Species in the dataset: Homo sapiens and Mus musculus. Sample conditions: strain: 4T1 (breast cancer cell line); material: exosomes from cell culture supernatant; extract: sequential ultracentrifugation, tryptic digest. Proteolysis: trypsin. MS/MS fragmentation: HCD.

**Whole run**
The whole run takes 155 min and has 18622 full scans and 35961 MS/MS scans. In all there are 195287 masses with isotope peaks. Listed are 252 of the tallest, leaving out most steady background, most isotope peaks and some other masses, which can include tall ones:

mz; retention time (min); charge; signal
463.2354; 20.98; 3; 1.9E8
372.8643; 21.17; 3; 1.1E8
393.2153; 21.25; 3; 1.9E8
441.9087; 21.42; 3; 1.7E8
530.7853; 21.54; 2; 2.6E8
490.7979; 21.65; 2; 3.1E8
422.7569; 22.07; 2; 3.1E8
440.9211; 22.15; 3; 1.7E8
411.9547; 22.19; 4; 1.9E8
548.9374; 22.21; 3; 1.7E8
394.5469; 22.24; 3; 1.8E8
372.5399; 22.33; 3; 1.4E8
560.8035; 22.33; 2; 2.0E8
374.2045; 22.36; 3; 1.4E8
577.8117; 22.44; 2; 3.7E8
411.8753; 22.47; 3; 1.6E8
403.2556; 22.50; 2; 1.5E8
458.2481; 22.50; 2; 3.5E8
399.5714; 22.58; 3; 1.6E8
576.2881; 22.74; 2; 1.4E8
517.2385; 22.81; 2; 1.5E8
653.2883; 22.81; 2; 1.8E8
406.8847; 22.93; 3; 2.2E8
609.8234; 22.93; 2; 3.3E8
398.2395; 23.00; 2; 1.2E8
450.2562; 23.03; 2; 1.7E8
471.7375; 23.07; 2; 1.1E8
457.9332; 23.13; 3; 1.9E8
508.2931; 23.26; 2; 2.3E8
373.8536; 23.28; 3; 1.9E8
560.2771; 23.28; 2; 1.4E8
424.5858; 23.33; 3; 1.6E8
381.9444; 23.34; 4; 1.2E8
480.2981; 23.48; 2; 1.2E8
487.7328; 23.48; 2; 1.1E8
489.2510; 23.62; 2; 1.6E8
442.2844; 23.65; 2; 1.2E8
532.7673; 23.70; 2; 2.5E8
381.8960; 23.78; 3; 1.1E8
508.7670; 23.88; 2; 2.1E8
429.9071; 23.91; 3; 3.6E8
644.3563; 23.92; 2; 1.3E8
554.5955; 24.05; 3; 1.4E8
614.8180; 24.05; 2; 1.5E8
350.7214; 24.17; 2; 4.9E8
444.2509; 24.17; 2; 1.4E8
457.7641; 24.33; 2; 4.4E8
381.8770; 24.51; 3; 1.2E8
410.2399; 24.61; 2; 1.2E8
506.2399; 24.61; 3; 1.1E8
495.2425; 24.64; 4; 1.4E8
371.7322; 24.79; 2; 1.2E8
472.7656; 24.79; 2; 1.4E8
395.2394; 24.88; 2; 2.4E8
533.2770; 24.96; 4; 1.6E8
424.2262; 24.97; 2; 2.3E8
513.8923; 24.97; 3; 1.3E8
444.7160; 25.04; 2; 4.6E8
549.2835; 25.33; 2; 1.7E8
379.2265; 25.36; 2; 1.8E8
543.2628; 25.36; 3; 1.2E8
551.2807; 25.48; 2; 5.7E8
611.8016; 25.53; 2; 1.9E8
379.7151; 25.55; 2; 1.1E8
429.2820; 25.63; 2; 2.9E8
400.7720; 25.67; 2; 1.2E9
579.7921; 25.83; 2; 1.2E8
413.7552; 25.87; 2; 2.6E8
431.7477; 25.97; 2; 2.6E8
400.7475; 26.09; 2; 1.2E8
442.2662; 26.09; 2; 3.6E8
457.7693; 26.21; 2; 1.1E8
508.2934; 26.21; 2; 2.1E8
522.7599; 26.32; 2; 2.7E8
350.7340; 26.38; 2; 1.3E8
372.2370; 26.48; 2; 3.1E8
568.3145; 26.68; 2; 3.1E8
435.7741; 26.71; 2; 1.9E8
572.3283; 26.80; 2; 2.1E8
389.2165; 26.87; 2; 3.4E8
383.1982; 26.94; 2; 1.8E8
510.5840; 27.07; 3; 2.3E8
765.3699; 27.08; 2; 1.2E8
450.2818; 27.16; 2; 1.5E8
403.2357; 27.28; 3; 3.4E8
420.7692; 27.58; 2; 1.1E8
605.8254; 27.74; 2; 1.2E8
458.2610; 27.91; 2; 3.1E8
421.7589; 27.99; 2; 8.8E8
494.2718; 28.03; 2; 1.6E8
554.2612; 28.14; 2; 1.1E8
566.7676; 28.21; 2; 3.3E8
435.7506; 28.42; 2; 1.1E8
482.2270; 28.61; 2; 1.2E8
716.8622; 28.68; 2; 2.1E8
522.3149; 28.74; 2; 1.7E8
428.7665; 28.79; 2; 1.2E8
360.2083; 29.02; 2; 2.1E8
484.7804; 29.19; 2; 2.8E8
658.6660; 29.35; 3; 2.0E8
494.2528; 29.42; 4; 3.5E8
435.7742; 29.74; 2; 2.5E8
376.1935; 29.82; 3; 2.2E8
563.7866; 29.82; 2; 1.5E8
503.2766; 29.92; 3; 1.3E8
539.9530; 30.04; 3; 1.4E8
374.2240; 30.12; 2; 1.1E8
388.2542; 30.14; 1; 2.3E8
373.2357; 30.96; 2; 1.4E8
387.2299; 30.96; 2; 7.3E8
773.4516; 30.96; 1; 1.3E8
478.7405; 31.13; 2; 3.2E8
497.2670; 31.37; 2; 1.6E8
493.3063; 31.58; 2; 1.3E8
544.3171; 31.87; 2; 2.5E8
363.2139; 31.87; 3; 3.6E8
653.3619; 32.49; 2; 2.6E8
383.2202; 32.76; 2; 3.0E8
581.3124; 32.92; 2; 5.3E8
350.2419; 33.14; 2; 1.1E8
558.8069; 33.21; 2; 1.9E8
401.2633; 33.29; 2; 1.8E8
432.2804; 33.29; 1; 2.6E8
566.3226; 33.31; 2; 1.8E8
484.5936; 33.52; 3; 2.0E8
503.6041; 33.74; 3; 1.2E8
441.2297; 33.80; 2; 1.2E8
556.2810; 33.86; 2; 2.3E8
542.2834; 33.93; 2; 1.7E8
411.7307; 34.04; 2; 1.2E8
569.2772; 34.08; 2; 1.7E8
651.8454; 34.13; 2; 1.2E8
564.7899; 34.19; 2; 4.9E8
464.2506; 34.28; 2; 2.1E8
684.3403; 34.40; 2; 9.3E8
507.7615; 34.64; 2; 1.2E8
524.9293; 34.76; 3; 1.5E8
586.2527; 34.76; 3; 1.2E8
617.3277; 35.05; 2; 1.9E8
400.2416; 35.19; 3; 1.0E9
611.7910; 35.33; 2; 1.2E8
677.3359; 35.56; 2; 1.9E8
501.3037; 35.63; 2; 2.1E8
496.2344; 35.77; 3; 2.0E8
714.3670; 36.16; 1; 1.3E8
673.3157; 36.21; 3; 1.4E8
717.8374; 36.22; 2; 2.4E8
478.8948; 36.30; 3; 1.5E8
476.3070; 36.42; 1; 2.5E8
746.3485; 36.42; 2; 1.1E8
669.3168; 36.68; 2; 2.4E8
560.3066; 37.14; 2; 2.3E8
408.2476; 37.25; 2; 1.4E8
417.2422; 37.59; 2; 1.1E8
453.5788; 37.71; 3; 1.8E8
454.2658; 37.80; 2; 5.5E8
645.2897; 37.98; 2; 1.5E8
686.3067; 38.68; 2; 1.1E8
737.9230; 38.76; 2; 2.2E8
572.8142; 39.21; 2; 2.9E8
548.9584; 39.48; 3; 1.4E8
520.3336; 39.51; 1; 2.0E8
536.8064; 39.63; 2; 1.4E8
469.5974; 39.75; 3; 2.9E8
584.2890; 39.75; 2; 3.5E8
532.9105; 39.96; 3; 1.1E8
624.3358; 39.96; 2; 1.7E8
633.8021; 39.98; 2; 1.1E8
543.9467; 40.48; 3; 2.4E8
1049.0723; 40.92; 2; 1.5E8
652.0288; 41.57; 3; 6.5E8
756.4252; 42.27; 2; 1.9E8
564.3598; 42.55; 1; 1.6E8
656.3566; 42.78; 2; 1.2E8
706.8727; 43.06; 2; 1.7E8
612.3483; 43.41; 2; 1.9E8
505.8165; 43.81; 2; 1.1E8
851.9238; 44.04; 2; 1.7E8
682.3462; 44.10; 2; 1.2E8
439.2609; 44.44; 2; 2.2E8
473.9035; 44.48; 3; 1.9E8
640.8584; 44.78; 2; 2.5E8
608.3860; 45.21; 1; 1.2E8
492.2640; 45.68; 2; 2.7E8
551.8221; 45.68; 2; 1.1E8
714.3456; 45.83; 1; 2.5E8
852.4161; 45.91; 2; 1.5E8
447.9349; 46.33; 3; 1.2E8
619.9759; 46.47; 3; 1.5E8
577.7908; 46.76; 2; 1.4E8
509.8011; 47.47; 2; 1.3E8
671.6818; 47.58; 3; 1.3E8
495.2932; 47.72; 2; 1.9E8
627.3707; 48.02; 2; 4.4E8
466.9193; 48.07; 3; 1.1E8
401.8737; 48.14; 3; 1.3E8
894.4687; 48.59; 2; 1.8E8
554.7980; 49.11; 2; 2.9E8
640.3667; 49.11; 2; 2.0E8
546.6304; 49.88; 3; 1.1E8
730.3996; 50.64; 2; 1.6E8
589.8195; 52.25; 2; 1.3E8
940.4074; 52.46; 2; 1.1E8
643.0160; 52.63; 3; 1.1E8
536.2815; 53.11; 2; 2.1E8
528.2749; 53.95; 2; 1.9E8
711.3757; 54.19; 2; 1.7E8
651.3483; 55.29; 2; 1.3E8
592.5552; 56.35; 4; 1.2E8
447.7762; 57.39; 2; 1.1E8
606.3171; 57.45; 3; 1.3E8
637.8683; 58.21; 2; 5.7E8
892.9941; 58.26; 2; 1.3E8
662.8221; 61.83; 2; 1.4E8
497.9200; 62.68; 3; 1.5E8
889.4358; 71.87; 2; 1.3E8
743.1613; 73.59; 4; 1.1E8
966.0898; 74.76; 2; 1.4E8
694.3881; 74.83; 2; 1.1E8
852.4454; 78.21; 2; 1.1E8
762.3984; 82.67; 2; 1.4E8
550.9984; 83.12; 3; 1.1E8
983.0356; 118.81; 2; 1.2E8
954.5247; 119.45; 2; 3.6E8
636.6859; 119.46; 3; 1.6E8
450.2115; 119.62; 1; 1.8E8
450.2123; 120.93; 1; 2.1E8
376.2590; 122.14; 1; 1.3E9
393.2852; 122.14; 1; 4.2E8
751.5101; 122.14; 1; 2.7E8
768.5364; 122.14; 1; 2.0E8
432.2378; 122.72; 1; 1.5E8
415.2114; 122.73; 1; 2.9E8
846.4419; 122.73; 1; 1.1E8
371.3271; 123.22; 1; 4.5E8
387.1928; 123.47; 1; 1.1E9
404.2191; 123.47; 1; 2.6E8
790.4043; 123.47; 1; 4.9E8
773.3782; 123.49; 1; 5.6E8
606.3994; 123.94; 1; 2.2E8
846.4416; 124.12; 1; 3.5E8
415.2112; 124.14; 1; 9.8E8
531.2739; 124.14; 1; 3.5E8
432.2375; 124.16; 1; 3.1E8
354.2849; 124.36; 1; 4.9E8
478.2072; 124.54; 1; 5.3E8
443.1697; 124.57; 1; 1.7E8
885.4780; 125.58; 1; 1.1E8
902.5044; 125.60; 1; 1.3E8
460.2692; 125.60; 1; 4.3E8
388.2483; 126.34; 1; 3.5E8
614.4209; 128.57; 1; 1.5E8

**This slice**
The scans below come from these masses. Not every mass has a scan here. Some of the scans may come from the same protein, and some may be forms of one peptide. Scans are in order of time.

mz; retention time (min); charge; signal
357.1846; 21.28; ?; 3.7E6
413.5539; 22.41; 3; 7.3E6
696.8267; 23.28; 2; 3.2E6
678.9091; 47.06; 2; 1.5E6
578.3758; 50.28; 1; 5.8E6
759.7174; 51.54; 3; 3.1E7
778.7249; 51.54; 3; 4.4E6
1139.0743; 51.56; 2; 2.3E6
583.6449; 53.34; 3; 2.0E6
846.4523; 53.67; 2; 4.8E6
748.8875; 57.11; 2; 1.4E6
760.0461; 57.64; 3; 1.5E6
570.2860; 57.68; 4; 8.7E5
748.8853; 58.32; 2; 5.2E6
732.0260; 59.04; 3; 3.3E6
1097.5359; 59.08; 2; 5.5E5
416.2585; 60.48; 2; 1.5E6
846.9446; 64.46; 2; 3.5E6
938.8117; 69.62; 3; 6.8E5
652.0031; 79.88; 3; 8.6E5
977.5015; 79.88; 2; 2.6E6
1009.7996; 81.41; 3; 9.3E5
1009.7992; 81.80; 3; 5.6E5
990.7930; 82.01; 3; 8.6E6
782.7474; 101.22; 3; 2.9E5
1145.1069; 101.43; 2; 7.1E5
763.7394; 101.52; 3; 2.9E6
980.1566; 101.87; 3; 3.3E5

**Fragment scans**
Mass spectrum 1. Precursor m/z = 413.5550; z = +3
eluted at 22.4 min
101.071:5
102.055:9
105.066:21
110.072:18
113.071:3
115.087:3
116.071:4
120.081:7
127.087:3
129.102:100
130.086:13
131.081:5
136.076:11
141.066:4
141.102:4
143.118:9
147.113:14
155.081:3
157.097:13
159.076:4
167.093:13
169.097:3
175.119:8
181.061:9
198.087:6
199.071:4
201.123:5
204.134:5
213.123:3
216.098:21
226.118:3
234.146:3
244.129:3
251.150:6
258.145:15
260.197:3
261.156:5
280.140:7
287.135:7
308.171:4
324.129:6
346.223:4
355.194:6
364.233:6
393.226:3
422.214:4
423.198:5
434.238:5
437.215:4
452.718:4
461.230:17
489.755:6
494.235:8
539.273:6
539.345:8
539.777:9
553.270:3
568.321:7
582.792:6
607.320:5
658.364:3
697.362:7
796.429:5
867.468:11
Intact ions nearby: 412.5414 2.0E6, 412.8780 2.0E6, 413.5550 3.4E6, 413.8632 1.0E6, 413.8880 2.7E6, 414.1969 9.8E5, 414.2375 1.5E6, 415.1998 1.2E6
Fragment assignments: 147.11 y1 | 261.16 y2 | 131.08 y2^2+ | 568.32 y4 | 697.36 y5 | 796.43 y6 | 867.47 y7 | 434.24 y7^2+ | 157.10 b2 | 244.13 b3 | 489.76 b9^2+ | 130.09 y1-NH3 | 226.12 b3-H2O | 129.10 a2 | 198.09 int. SQ-H2O | 216.10 int. SQ | 287.14 int. SQA | 308.17 int. H(cam)I | 324.13 int. EH(cam) | 422.21 int. H(cam)IN | 423.20 int. VEH(cam) | 437.22 int. EH(cam)I | 494.24 int. AVEH(cam) | 101.07 immonium Q | 102.06 immonium E | 110.07 immonium H
Candidates, best first:
- GVSQAVEH(cam)INK, 70%
From: Alpha-enolase (Eno1, P17182), if the peptide is right

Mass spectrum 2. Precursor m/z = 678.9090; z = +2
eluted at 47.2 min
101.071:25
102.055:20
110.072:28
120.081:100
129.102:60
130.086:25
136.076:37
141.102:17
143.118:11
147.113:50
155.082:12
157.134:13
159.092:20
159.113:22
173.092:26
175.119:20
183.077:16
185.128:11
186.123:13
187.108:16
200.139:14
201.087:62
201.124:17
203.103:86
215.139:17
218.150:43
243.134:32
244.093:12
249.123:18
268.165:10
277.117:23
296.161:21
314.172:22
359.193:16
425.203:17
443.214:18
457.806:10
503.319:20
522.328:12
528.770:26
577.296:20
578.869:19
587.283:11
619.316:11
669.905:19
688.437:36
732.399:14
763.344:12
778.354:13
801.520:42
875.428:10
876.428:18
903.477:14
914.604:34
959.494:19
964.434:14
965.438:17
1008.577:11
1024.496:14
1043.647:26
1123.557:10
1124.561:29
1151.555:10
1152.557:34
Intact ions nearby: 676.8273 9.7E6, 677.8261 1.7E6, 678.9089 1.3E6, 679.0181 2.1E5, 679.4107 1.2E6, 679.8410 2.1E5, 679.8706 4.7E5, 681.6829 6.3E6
Fragment assignments: 147.11 y1 | 218.15 y2 | 503.32 y5 | 688.44 y6 | 801.52 y7 | 914.60 y8 | 457.81 y8^2+ | 1043.65 y9 | 522.33 y9^2+ | 578.87 y10^2+ | 201.09 b2 | 314.17 b3 | 443.21 b4 | 129.10 y1-H2O | 130.09 y1-NH3 | 200.14 y2-H2O | 201.12 y2-NH3 | 183.08 b2-H2O | 296.16 b3-H2O | 425.20 b4-H2O | 1008.58 b9-H2O | 102.06 a1 | 173.09 a2 | 669.91 p-H2O^2+
Candidates, best first:
- EALELLK(cam)TAIAK, 90%
From: Alpha-enolase (Eno1, P17182)

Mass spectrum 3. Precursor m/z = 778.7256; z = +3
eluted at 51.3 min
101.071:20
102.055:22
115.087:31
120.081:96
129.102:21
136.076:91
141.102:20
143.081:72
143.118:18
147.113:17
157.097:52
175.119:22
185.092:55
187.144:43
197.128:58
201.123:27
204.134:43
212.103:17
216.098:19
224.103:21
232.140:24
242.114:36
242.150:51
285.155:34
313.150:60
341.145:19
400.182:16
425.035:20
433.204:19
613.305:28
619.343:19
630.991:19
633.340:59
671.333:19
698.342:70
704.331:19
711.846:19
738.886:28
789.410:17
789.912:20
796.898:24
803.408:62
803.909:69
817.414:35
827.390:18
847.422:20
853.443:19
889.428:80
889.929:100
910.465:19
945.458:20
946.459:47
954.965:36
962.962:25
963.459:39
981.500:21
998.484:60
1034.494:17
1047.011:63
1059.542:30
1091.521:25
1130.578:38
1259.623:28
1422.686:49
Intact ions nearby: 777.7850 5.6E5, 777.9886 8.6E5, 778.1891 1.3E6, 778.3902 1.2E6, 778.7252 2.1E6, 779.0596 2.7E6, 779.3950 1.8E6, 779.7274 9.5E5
Fragment assignments: 147.11 y1 | 433.20 y3 | 704.33 y5 | 817.41 y6 | 946.46 y7 | 1059.54 y8 | 1130.58 y9 | 1259.62 y10 | 1422.69 y11 | 711.85 y11^2+ | 796.90 y13^2+ | 847.42 y14^2+ | 954.97 y17^2+ | 998.48 y18^2+ | 1047.01 y19^2+ | 698.34 y19^3+ | 143.08 b2 | 242.15 b3 | 129.10 y1-H2O | 115.09 a2 | 216.10 int. SGA | 224.10 int. PSG-H2O | 242.11 int. PSG | 313.15 int. PSGA | 400.18 int. PSGAS | 102.06 immonium E | 136.08 immonium Y
Candidates, best first:
- AAVPSGASTGIYEALELRDND(cam)K, 60%
- AAVPSGASTGIYEALELRD(cam)NDK, 5%
Same sequence; the site is what is uncertain.
From: Alpha-enolase (Eno1, P17182), if the peptide is right

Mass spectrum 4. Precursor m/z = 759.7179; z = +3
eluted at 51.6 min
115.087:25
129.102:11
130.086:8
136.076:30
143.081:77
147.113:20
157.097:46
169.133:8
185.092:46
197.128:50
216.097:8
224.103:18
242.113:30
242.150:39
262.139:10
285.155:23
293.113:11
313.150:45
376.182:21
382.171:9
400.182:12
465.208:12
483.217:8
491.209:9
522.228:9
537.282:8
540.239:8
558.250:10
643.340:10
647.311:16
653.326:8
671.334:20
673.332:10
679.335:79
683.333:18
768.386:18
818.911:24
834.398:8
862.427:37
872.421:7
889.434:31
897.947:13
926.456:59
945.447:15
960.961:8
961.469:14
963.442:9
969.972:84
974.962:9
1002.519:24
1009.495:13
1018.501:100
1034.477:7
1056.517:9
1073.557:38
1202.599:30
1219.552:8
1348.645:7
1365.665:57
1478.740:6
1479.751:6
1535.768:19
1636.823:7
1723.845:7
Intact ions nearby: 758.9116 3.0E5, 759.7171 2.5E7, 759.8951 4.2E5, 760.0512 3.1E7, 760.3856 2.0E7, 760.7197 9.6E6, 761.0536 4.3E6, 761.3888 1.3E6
Fragment assignments: 147.11 y1 | 262.14 y2 | 376.18 y3 | 491.21 y4 | 647.31 y5 | 889.43 y7 | 1002.52 y8 | 1073.56 y9 | 537.28 y9^2+ | 1202.60 y10 | 1365.67 y11 | 683.33 y11^2+ | 1478.74 y12 | 1535.77 y13 | 768.39 y13^2+ | 1636.82 y14 | 818.91 y14^2+ | 1723.85 y15 | 862.43 y15^2+ | 897.95 y16^2+ | 926.46 y17^2+ | 969.97 y18^2+ | 1018.50 y19^2+ | 679.34 y19^3+ | 143.08 b2 | 242.15 b3 | 129.10 y1-H2O | 130.09 y1-NH3 | 1348.65 y11-NH3 | 960.96 y18-H2O^2+ | 1009.50 y19-H2O^2+ | 115.09 a2 | 157.10 int. PS-CO | 169.13 int. VP-CO | 185.09 int. PS | 197.13 int. VP | 216.10 int. SGA | 224.10 int. PSG-H2O | 242.11 int. PSG | 293.11 int. YE | 313.15 int. PSGA | 400.18 int. PSGAS | 136.08 immonium Y | 961.47 y18-H2O^2+ M+1 | 1479.75 y12 M+1
Candidates, best first:
- AAVPSGASTGIYEALELRDNDK, 99%
From: Alpha-enolase (Eno1, P17182)

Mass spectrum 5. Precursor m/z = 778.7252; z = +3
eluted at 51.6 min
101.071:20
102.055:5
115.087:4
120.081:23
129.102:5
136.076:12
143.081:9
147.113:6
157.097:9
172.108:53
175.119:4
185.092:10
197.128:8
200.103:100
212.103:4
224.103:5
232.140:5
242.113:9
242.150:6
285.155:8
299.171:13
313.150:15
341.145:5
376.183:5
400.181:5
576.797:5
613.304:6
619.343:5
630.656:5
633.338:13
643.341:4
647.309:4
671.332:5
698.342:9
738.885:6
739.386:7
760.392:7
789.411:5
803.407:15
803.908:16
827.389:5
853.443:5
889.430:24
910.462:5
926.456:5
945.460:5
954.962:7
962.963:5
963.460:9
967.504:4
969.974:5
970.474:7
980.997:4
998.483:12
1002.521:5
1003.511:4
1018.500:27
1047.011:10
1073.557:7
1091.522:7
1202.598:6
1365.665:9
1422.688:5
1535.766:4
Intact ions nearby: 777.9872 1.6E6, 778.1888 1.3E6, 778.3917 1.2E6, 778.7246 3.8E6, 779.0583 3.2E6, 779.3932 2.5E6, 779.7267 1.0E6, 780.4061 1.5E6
Compared with scan 4, this peptide measures about 57.02 Da heavier. The peaks in common include scan 4's y8, y9, y10, y11, y13, y17^2+, y18^2+ and y19^2+. Moved by the same mass: scan 4's b2 to 200.10, b3 to 299.17.
Fragment assignments: 147.11 y1 | 376.18 y3 | 647.31 y5 | 760.39 y6 | 889.43 y7 | 1002.52 y8 | 1073.56 y9 | 1202.60 y10 | 1365.67 y11 | 1535.77 y13 | 926.46 y17^2+ | 969.97 y18^2+ | 1018.50 y19^2+ | 200.10 b2 | 299.17 b3 | 698.34 b8 | 129.10 y1-H2O | 101.07 a1 | 172.11 a2 | 157.10 int. PS-CO | 185.09 int. PS | 197.13 int. VP | 224.10 int. PSG-H2O | 242.11 int. PSG | 313.15 int. PSGA | 400.18 int. PSGAS | 102.06 immonium E | 136.08 immonium Y | 970.47 y18^2+ M+1
Candidates, best first:
- (cam)-AAVPSGASTGIYEALELRDNDK, 70%
From: Alpha-enolase (Eno1, P17182), if the peptide is right

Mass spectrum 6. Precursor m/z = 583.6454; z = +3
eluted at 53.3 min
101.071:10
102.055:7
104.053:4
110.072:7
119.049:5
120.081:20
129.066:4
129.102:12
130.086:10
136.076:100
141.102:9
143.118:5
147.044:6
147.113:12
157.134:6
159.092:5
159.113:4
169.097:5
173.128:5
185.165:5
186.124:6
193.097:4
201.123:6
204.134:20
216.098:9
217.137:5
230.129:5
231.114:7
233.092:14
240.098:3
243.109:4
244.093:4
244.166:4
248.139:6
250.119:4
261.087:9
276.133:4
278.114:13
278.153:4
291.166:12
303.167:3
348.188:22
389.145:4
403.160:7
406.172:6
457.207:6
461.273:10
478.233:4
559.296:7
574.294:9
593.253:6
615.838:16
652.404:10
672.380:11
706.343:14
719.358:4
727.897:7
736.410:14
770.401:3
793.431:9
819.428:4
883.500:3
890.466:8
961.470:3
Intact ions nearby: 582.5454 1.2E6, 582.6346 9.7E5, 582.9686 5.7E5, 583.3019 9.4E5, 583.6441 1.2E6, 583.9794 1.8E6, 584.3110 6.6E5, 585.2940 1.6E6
Fragment assignments: none made
Candidates, best first: no confident match

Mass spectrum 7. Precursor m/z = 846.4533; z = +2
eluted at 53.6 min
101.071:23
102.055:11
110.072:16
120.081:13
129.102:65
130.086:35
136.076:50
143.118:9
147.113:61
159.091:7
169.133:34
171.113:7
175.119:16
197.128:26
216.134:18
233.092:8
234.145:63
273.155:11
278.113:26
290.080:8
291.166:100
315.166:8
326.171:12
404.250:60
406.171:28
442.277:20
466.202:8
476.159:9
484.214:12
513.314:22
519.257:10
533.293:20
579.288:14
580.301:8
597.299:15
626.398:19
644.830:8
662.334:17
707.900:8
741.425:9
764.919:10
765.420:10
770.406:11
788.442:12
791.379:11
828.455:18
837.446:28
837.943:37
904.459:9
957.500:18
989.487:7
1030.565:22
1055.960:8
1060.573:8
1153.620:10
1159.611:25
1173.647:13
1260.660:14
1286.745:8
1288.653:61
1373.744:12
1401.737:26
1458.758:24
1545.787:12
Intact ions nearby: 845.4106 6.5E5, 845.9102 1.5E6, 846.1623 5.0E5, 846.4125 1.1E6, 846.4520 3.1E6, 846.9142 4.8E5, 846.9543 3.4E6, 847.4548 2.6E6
Fragment assignments: 147.11 y1 | 234.15 y2 | 291.17 y3 | 404.25 y4 | 533.29 y5 | 662.33 y6 | 791.38 y7 | 904.46 y8 | 1173.65 y10 | 707.90 y12^2+ | 764.92 y13^2+ | 278.11 b2 | 406.17 b3 | 519.26 b4 | 788.44 b6 | 1030.57 b8 | 1159.61 b9 | 1288.65 b10 | 644.83 b10^2+ | 1401.74 b11 | 1458.76 b12 | 1545.79 b13 | 129.10 y1-H2O | 130.09 y1-NH3 | 216.13 y2-H2O | 273.16 y3-H2O | 1260.66 a10 | 1373.74 a11 | 837.45 p-H2O^2+ | 837.94 p-NH3^2+ | 143.12 int. LG-CO | 171.11 int. LG | 101.07 immonium Q | 102.06 immonium E | 136.08 immonium Y | 765.42 y13^2+ M+1
Candidates, best first:
- YNQLLRIEEELGSK, 50%
- YNQILRIEEELGSK, 50%
Leucine and isoleucine cannot be told apart here.
From: Alpha-enolase (Eno1, P17182)
Probable second peptide in the scan: SGTHTLPVEQGDMQGHFSMSVPVESDIAPVAR, 4+, precursor 845.66. Ions: 175.12 y1 | 442.28 y4 | 484.21 b5 | 513.31 y5 | 597.30 b6 | 626.40 y6 | 741.43 y7 | 828.46 y8 | 957.50 y9 | 1153.62 y11

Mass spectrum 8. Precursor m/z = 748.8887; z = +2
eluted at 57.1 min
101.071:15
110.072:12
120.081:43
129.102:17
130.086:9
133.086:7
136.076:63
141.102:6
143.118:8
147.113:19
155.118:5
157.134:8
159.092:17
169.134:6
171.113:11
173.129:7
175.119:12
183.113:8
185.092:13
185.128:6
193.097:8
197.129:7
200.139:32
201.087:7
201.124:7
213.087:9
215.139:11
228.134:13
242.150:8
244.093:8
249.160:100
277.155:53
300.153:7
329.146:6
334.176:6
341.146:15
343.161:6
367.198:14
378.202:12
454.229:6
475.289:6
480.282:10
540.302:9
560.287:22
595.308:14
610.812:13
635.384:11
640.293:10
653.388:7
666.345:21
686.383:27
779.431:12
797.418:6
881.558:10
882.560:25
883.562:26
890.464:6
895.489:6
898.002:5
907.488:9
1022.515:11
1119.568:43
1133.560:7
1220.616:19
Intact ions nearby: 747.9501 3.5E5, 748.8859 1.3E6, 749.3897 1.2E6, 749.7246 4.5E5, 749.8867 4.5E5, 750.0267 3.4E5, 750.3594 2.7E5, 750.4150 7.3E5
Fragment assignments: none made
Candidates, best first: not identified

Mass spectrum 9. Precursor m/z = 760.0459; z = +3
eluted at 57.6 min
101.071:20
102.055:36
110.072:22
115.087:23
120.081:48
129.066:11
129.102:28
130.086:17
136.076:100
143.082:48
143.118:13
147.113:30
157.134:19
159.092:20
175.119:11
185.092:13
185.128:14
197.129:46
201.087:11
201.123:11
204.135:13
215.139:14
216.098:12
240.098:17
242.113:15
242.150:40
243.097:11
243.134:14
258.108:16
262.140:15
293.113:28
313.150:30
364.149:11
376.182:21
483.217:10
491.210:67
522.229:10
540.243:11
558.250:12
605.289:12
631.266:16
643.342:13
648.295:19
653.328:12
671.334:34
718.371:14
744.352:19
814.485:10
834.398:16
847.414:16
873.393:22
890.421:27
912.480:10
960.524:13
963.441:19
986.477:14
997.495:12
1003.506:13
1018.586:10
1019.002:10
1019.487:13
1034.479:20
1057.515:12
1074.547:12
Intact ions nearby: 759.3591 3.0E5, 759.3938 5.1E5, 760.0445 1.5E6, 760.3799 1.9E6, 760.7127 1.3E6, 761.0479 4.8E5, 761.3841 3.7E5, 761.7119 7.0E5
Against scan 4, the neutral mass is about 0.98 Da heavier. The peaks in common include that scan's b2, b3, y1, y2, y3 and y4. Moved by the same mass, divided by the ion's charge: scan 4's y5 to 648.30, y7 to 890.42, y8 to 1003.51, y9 to 1074.55, y19^2+ to 1019.00.
Fragment assignments: 147.11 y1 | 262.14 y2 | 376.18 y3 | 491.21 y4 | 648.30 y5 | 890.42 y7 | 1003.51 y8 | 1074.55 y9 | 1019.00 y19^2+ | 143.08 b2 | 242.15 b3 | 912.48 b11 | 129.10 y1-H2O | 130.09 y1-NH3 | 631.27 y5-NH3 | 744.35 y6-NH3 | 873.39 y7-NH3 | 986.48 y8-NH3 | 115.09 a2 | 101.07 int. GA-CO | 129.07 int. GA | 157.13 int. AL-CO | 185.09 int. PS | 185.13 int. AL | 197.13 int. VP | 201.09 int. EA | 215.14 int. LE-CO | 216.10 int. SGA | 242.11 int. PSG | 243.13 int. LE | 293.11 int. YE | 313.15 int. PSGA | 364.15 int. YEA | 102.06 immonium E | 136.08 immonium Y
Candidates, best first:
- AAVPSGASTGIYEALELR(cit)DNDK, 90%
From: Alpha-enolase (Eno1, P17182)

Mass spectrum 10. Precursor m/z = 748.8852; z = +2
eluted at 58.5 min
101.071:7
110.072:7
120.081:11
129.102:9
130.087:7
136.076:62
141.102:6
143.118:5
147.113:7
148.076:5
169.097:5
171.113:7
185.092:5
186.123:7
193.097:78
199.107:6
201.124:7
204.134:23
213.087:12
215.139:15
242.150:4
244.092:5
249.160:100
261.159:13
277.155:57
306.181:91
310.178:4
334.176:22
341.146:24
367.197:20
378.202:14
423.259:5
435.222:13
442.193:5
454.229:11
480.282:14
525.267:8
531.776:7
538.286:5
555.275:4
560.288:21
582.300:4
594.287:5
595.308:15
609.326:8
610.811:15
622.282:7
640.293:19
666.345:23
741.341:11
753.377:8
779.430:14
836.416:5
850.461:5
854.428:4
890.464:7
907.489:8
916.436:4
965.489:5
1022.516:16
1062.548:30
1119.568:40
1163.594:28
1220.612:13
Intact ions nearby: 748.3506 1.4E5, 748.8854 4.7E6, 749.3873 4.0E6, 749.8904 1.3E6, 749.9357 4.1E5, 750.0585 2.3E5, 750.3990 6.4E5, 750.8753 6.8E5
Fragment assignments: 147.11 y1 | 310.18 y2 | 423.26 y3 | 595.31 y4 | 666.35 y5 | 779.43 y6 | 907.49 y7 | 1022.52 y8 | 1119.57 y9 | 560.29 y9^2+ | 1220.61 y10 | 610.81 y10^2+ | 277.16 b2 | 378.20 b3 | 129.10 y1-H2O | 130.09 y1-NH3 | 890.46 y7-NH3 | 249.16 a2 | 171.11 int. TP-CO | 185.09 int. PD-CO | 199.11 int. TP | 213.09 int. PD | 215.14 int. IT | 242.15 int. QL | 244.09 int. DQ | 341.15 int. PDQ | 442.19 int. TPDQ | 454.23 int. PDQL | 525.27 int. PDQLA | 101.07 immonium Q | 136.08 immonium Y
Candidates, best first:
- YITPDQLAD(cam)LYK, 40%
- YITPDQLADLYK(cam), 25%
Same sequence; the site is what is uncertain.
From: Alpha-enolase (Eno1, P17182), if the peptide is right

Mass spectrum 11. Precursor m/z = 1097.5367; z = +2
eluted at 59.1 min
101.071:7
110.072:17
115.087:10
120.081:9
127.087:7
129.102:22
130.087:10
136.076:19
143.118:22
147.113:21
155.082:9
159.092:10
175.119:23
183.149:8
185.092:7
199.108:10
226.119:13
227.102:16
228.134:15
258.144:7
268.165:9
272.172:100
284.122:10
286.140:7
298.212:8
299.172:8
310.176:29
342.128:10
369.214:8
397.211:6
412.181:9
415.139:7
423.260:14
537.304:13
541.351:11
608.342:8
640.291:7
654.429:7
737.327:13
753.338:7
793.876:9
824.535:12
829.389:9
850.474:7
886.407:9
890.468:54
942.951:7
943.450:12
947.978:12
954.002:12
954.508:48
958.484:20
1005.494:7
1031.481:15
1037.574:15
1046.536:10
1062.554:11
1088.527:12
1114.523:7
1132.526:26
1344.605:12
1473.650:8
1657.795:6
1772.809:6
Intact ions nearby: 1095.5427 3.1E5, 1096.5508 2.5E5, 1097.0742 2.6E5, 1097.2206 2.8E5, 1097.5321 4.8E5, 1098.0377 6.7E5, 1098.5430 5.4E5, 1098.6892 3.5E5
Fragment assignments: 147.11 y1 | 310.18 y2 | 423.26 y3 | 850.47 y7 | 1062.55 y9 | 890.47 y15^2+ | 947.98 y16^2+ | 1005.49 y17^2+ | 185.09 b2 | 1031.48 b9 | 1132.53 b10 | 1344.61 b12 | 886.41 b16^2+ | 942.95 b17^2+ | 129.10 y1-H2O | 130.09 y1-NH3 | 737.33 b7-H2O | 1114.52 b10-H2O | 1088.53 p-H2O^2+ | 640.29 int. PDQLAD | 101.07 immonium Q | 136.08 immonium Y | 943.45 b17^2+ M+1
Candidates, best first:
- SPDDPSRYITPDQLADLYK, 99%
From: Alpha-enolase (Eno1, P17182)

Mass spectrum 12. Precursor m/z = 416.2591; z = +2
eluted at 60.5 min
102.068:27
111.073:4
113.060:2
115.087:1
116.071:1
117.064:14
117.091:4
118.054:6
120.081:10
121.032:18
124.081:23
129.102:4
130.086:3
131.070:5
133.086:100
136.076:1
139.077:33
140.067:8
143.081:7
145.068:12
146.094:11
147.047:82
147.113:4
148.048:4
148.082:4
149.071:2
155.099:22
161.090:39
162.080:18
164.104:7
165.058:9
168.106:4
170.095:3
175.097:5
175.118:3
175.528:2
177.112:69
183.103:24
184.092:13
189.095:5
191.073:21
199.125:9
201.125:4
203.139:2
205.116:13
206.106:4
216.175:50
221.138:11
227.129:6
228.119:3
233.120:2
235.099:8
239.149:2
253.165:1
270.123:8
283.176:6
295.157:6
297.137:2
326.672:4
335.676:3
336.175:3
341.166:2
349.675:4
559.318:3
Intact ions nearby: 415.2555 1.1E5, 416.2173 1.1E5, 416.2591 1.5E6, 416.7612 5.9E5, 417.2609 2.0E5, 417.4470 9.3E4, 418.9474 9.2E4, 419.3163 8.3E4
Fragment assignments: none made
Candidates, best first: none found

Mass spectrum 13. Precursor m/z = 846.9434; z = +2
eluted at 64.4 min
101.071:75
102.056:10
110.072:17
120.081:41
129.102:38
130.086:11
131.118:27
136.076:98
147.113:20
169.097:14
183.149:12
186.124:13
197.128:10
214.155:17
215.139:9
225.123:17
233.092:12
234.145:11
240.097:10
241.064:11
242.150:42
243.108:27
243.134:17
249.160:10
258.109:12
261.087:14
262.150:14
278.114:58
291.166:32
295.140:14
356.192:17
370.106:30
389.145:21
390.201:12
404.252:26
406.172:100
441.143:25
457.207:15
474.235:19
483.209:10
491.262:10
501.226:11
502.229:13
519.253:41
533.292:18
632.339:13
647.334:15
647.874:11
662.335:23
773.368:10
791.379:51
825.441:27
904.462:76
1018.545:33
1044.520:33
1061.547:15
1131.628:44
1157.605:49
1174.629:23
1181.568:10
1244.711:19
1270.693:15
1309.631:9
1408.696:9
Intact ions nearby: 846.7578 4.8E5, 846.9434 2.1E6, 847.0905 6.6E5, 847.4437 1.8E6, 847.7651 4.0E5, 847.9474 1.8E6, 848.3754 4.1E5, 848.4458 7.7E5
Fragment assignments: 147.11 y1 | 234.15 y2 | 291.17 y3 | 404.25 y4 | 533.29 y5 | 662.34 y6 | 791.38 y7 | 904.46 y8 | 1061.55 y9 | 1174.63 y10 | 278.11 b2 | 406.17 b3 | 519.25 b4 | 632.34 b5 | 129.10 y1-H2O | 130.09 y1-NH3 | 773.37 y7-H2O | 1044.52 y9-NH3 | 1157.61 y10-NH3 | 1270.69 y11-NH3 | 261.09 b2-NH3 | 389.15 b3-NH3 | 502.23 b4-NH3 | 491.26 a4 | 214.16 int. QL-CO | 215.14 int. IE-CO | 225.12 int. IE-H2O | 242.15 int. QL | 243.11 int. NQ | 243.13 int. IE | 356.19 int. NQL | 101.07 immonium Q | 102.06 immonium E | 136.08 immonium Y
Candidates, best first:
- YNQLLR(cit)IEEELGSK, 45%
- YNQILR(cit)IEEELGSK, 45%
Leucine and isoleucine cannot be told apart here.
From: Alpha-enolase (Eno1, P17182)

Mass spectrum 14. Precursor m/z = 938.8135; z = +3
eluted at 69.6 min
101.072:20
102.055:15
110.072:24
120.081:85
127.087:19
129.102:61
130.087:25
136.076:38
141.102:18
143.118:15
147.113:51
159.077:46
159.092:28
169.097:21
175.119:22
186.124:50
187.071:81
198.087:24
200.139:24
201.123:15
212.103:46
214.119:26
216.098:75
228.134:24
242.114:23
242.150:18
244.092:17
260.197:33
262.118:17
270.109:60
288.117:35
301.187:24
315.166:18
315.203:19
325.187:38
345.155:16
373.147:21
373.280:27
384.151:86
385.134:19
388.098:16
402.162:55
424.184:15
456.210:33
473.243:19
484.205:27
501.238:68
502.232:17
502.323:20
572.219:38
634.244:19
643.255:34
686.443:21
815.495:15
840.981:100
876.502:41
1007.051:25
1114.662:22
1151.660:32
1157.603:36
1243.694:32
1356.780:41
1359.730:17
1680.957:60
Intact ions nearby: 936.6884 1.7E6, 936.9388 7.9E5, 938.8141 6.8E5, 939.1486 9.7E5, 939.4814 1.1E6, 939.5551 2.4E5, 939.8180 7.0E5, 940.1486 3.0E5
Fragment assignments: 147.11 y1 | 260.20 y2 | 373.28 y3 | 502.32 y4 | 686.44 y6 | 815.50 y7 | 1114.66 y9 | 1243.69 y10 | 1356.78 y11 | 1680.96 y14 | 840.98 y14^2+ | 876.50 y15^2+ | 1007.05 y18^2+ | 1157.60 y21^2+ | 187.07 b2 | 288.12 b3 | 402.16 b4 | 501.24 b5 | 129.10 y1-H2O | 130.09 y1-NH3 | 270.11 b3-H2O | 384.15 b4-H2O | 385.13 b4-NH3 | 484.21 b5-NH3 | 159.08 a2 | 141.10 int. AP-CO | 169.10 int. AP | 186.12 int. NV-CO | 198.09 int. TN-H2O | 200.14 int. NI-CO | 212.10 int. PN | 214.12 int. NV | 216.10 int. TN | 228.13 int. NI | 244.09 int. EN | 262.12 int. GGF | 315.17 int. K(cam)E | 325.19 int. PNI | 102.06 immonium E | 120.08 immonium F
Candidates, best first:
- DATNVGDEGGFAPNILENK(cam)EALELLK, 60%
- DATNVGDEGGFAPNILE(cam)NKEALELLK, 5%
Same sequence; the site is what is uncertain.
From: Alpha-enolase (Eno1, P17182), if the peptide is right

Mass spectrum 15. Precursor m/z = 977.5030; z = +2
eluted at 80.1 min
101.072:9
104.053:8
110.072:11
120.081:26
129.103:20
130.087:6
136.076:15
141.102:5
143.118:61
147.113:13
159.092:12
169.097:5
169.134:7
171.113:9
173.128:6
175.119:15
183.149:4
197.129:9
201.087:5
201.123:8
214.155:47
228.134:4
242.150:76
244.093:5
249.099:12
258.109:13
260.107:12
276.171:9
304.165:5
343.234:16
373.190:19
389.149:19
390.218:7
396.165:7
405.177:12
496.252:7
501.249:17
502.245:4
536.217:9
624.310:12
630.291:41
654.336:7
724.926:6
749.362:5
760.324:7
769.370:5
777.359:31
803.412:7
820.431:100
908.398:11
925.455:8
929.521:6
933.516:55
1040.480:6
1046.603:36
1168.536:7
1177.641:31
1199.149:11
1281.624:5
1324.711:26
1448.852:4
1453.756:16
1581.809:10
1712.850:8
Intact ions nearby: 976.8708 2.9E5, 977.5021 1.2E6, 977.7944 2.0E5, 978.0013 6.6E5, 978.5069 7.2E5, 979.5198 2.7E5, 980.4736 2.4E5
Fragment assignments: 175.12 y1 | 496.25 y4 | 624.31 y6 | 820.43 y8 | 933.52 y9 | 1046.60 y10 | 1177.64 y11 | 1324.71 y12 | 1453.76 y13 | 1581.81 y14 | 1712.85 y15 | 171.11 b1 | 242.15 b2 | 373.19 b3 | 501.25 b4 | 630.29 b5 | 777.36 b6 | 908.40 b7 | 803.41 y8-NH3 | 143.12 a1 | 214.16 a2 | 749.36 a6 | 169.13 int. PV-CO | 197.13 int. PV | 228.13 int. VGA | 258.11 int. QE | 260.11 int. MQ | 389.15 int. MQE | 405.18 int. QEF | 536.22 int. MQEF | 101.07 immonium Q | 104.05 immonium M | 120.08 immonium F
Candidates, best first:
- (cam)-LAMQEFMILPVGASSFR, 90%
From: Alpha-enolase (Eno1, P17182)

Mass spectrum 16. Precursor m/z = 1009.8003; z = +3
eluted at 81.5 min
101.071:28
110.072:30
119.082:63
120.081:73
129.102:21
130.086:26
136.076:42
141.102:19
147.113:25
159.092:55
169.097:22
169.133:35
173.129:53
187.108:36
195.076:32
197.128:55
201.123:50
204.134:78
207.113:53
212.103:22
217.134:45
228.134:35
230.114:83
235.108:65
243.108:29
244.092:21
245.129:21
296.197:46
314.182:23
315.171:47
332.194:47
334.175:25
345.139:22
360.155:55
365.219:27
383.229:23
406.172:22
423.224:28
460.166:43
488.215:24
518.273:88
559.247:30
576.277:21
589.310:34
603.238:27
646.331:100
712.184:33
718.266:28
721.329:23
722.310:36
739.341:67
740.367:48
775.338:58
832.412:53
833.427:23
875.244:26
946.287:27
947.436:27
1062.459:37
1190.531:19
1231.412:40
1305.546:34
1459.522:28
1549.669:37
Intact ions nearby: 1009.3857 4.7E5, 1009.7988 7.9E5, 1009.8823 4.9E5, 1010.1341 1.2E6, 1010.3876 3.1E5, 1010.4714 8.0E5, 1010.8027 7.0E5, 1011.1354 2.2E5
Fragment assignments: none made
Candidates, best first: not identified

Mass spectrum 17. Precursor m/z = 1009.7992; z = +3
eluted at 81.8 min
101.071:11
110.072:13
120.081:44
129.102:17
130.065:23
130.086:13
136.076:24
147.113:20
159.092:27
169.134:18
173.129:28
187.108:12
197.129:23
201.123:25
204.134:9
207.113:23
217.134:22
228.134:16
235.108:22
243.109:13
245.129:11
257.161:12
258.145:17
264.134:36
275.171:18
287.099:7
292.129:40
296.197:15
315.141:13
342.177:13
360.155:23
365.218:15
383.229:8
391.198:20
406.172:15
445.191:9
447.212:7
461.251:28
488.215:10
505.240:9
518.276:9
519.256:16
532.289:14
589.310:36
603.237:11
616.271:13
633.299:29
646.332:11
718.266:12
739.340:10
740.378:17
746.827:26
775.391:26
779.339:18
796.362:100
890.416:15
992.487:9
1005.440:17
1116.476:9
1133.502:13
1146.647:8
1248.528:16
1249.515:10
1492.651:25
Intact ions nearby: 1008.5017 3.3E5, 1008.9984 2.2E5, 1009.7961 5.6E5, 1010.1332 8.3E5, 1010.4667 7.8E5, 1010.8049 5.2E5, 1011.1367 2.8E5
Fragment assignments: 147.11 y1 | 275.17 y2 | 461.25 y3 | 532.29 y4 | 589.31 y5 | 775.39 y6 | 890.42 y7 | 1005.44 y8 | 1133.50 y9 | 1248.53 y10 | 1492.65 y12 | 746.83 y12^2+ | 292.13 b2 | 391.20 b3 | 519.26 b4 | 633.30 b5 | 796.36 b6 | 992.49 b8 | 129.10 y1-H2O | 130.09 y1-NH3 | 257.16 y2-H2O | 258.15 y2-NH3 | 1116.48 y9-NH3 | 616.27 b5-NH3 | 779.34 b6-NH3 | 264.13 a2 | 169.13 int. PV-CO | 173.13 int. SI-CO | 187.11 int. VS | 197.13 int. PV | 201.12 int. SI | 217.13 int. PF-CO | 228.13 int. VQ | 243.11 int. QN | 245.13 int. PF | 296.20 int. PVV | 342.18 int. VQN | 360.16 int. DPF | 383.23 int. PVVS | 406.17 int. QNY | 445.19 int. SIED | 488.22 int. PFDQ | 505.24 int. VQNY | 603.24 int. PFDQD | 718.27 int. PFDQDD | 101.07 immonium Q | 120.08 immonium F | 136.08 immonium Y | 159.09 immonium W
Candidates, best first:
- (cam)-SFVQNYPVVSIEDPFDQDDWGAWQK, 60%
From: Alpha-enolase (Eno1, P17182), if the peptide is right

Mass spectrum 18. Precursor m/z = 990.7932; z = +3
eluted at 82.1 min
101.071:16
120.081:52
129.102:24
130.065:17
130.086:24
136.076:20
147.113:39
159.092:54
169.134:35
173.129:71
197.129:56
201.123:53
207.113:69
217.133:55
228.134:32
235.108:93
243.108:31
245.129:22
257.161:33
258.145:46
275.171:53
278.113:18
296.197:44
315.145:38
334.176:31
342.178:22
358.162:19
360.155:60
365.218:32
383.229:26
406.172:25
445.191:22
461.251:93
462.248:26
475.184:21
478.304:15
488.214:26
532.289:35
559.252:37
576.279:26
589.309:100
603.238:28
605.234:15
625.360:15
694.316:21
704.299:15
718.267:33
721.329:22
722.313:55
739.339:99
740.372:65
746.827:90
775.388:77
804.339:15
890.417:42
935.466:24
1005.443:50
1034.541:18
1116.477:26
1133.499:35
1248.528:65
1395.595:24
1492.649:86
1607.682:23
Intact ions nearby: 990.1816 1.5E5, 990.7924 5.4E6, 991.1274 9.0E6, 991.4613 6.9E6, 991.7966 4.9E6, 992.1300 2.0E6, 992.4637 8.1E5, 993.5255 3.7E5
Fragment assignments: 147.11 y1 | 275.17 y2 | 461.25 y3 | 532.29 y4 | 589.31 y5 | 775.39 y6 | 890.42 y7 | 1005.44 y8 | 1133.50 y9 | 1248.53 y10 | 1395.60 y11 | 1492.65 y12 | 746.83 y12^2+ | 1607.68 y13 | 804.34 y13^2+ | 235.11 b2 | 334.18 b3 | 576.28 b5 | 739.34 b6 | 935.47 b8 | 129.10 y1-H2O | 130.09 y1-NH3 | 257.16 y2-H2O | 258.15 y2-NH3 | 1116.48 y9-NH3 | 559.25 b5-NH3 | 721.33 b6-H2O | 722.31 b6-NH3 | 207.11 a2 | 169.13 int. PV-CO | 173.13 int. SI-CO | 197.13 int. PV | 201.12 int. SI | 217.13 int. PF-CO | 228.13 int. VQ | 243.11 int. QN | 245.13 int. PF | 278.11 int. NY | 296.20 int. PVV | 315.15 int. WQ | 342.18 int. VQN | 358.16 int. IED | 360.16 int. DPF | 383.23 int. PVVS | 406.17 int. QNY | 445.19 int. SIED | 475.18 int. DPFD | 488.21 int. PFDQ | 603.24 int. PFDQD | 718.27 int. PFDQDD | 101.07 immonium Q | 120.08 immonium F | 136.08 immonium Y | 159.09 immonium W
Candidates, best first:
- SFVQNYPVVSIEDPFDQDDWGAWQK, 99%
From: Alpha-enolase (Eno1, P17182)

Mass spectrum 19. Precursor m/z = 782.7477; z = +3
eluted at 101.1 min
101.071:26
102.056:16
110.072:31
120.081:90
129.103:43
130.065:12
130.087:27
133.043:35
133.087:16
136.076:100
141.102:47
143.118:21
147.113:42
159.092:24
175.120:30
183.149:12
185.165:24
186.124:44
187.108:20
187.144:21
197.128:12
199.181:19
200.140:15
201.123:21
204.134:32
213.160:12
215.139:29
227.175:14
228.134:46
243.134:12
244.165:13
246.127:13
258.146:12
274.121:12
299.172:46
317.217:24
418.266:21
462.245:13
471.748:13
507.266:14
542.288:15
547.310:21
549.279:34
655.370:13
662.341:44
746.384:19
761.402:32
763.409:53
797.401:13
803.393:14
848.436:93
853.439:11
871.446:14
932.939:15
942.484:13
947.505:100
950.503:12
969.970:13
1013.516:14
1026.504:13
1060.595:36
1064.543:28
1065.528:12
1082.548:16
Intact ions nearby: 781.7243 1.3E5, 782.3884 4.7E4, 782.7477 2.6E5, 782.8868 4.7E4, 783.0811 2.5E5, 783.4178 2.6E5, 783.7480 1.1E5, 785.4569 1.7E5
Fragment assignments: none made
Candidates, best first: no peptide assigned

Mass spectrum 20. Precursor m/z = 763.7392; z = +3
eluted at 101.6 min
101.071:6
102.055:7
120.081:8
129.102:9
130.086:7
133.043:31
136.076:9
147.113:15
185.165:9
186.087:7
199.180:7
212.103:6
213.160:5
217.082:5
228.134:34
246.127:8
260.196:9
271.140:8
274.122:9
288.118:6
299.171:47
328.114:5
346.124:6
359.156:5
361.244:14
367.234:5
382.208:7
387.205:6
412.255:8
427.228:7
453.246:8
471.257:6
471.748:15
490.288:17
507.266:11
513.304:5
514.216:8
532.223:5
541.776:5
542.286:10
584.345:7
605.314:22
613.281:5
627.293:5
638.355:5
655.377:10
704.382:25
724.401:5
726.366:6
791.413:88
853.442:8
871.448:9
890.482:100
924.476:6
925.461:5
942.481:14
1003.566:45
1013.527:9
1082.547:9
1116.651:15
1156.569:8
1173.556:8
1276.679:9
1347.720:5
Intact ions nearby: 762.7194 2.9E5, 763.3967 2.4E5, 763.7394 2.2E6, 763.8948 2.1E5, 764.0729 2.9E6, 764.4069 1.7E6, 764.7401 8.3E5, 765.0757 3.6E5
Fragment assignments: 147.11 y1 | 260.20 y2 | 361.24 y3 | 490.29 y4 | 605.31 y5 | 704.38 y6 | 791.41 y7 | 890.48 y8 | 1003.57 y9 | 1116.65 y10 | 1276.68 y11 | 1347.72 y12 | 853.44 y16^2+ | 228.13 b2 | 299.17 b3 | 412.26 b4 | 513.30 b5 | 584.35 b6 | 655.38 b7 | 871.45 b9 | 942.48 b10 | 1013.53 b11 | 1173.56 b12 | 129.10 y1-H2O | 130.09 y1-NH3 | 387.21 y7-H2O^2+ | 638.36 b7-NH3 | 724.40 b8-H2O | 924.48 b10-H2O | 925.46 b10-NH3 | 185.17 int. IV-CO | 186.09 int. NA | 213.16 int. IV | 217.08 int. SE | 246.13 int. C(cam)L-CO | 274.12 int. C(cam)L | 288.12 int. ASE | 328.11 int. DET-H2O | 346.12 int. DET | 359.16 int. AASE | 102.06 immonium E | 133.04 immonium C(cam)
Candidates, best first:
- INALTAASEAAC(cam)LIVSVDETIK, 99%
From: T-complex protein 1 subunit eta (Cct7, P80313)

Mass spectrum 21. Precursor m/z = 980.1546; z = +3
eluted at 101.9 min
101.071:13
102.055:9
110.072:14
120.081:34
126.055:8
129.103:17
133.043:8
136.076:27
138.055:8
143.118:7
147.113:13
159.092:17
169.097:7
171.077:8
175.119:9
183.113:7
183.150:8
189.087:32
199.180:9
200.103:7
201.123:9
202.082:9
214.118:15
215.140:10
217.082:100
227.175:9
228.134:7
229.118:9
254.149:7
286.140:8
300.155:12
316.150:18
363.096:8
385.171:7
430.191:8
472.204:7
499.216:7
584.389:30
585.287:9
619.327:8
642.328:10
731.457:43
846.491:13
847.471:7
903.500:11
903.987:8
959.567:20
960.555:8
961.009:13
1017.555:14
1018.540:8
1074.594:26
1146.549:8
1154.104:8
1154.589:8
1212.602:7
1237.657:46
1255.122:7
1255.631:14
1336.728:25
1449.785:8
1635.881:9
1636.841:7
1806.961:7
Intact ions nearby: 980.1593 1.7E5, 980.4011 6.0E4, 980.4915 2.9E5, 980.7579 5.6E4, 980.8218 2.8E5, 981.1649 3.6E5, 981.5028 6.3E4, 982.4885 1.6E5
Fragment assignments: 147.11 y1 | 584.39 y5 | 731.46 y6 | 846.49 y7 | 959.57 y8 | 1074.59 y9 | 1237.66 y10 | 619.33 y10^2+ | 1336.73 y11 | 1635.88 y14 | 903.50 y16^2+ | 961.01 y17^2+ | 1017.56 y18^2+ | 1154.10 y20^2+ | 1255.12 y22^2+ | 217.08 b2 | 316.15 b3 | 430.19 b4 | 129.10 y1-H2O | 499.22 b5-H2O | 189.09 a2 | 169.10 int. PA | 199.18 int. LL-CO | 201.12 int. EV-CO | 202.08 int. NS | 214.12 int. VN | 227.18 int. LL | 229.12 int. EV | 286.14 int. LDG | 300.16 int. LDA | 363.10 int. SDC(cam) | 102.06 immonium E | 120.08 immonium F | 133.04 immonium C(cam) | 136.08 immonium Y | 1255.63 y22^2+ M+1
Candidates, best first:
- SEVNSDC(cam)LLDGLDALVYDLDFPALRK, 99%
From: Rho-associated protein kinase 1 (Rock1, P70335)

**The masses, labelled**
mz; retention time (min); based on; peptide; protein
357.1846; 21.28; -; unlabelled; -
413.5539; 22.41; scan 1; GVSQAVEH(cam)INK (uncertain); Eno1, if the peptide is right
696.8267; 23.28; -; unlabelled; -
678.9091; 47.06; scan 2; EALELLK(cam)TAIAK; Eno1
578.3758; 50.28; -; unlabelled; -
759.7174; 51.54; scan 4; AAVPSGASTGIYEALELRDNDK; Eno1
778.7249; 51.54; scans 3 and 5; (cam)-AAVPSGASTGIYEALELRDNDK (uncertain); Eno1, if the peptide is right
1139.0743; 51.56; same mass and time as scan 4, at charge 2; AAVPSGASTGIYEALELRDNDK; Eno1
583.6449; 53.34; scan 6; unlabelled; -
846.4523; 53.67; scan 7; YNQLLRIEEELGSK (I or L uncertain); Eno1
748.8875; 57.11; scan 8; unlabelled; -
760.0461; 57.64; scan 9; AAVPSGASTGIYEALELR(cit)DNDK; Eno1
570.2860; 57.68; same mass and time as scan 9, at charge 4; AAVPSGASTGIYEALELR(cit)DNDK; Eno1
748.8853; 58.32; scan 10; YITPDQLAD(cam)LYK (only a guess); Eno1, if the peptide is right
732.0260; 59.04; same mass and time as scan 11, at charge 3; SPDDPSRYITPDQLADLYK; Eno1
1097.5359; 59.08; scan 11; SPDDPSRYITPDQLADLYK; Eno1
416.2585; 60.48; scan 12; unlabelled; -
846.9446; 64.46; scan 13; YNQLLR(cit)IEEELGSK (I or L uncertain); Eno1
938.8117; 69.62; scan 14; DATNVGDEGGFAPNILENK(cam)EALELLK (uncertain); Eno1, if the peptide is right
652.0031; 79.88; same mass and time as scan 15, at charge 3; (cam)-LAMQEFMILPVGASSFR; Eno1
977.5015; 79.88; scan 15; (cam)-LAMQEFMILPVGASSFR; Eno1
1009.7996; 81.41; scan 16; unlabelled; -
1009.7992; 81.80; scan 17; (cam)-SFVQNYPVVSIEDPFDQDDWGAWQK (uncertain); Eno1, if the peptide is right
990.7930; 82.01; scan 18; SFVQNYPVVSIEDPFDQDDWGAWQK; Eno1
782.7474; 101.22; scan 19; unlabelled; -
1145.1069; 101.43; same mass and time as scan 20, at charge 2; INALTAASEAAC(cam)LIVSVDETIK; Cct7
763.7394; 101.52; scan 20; INALTAASEAAC(cam)LIVSVDETIK; Cct7
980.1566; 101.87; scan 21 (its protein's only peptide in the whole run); SEVNSDC(cam)LLDGLDALVYDLDFPALRK; Rock1 (rests on one peptide)

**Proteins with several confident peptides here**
- Scans 2, 4, 7, 9, 11, 13, 15 and 18: 6 peptides of Alpha-enolase (Eno1, P17182). These scans cover residues 33-54, 163-179, 222-233, 263-306 and 407-420 of its 434 residues. Scans 1, 3, 5, 10, 14 and 17 may belong here too.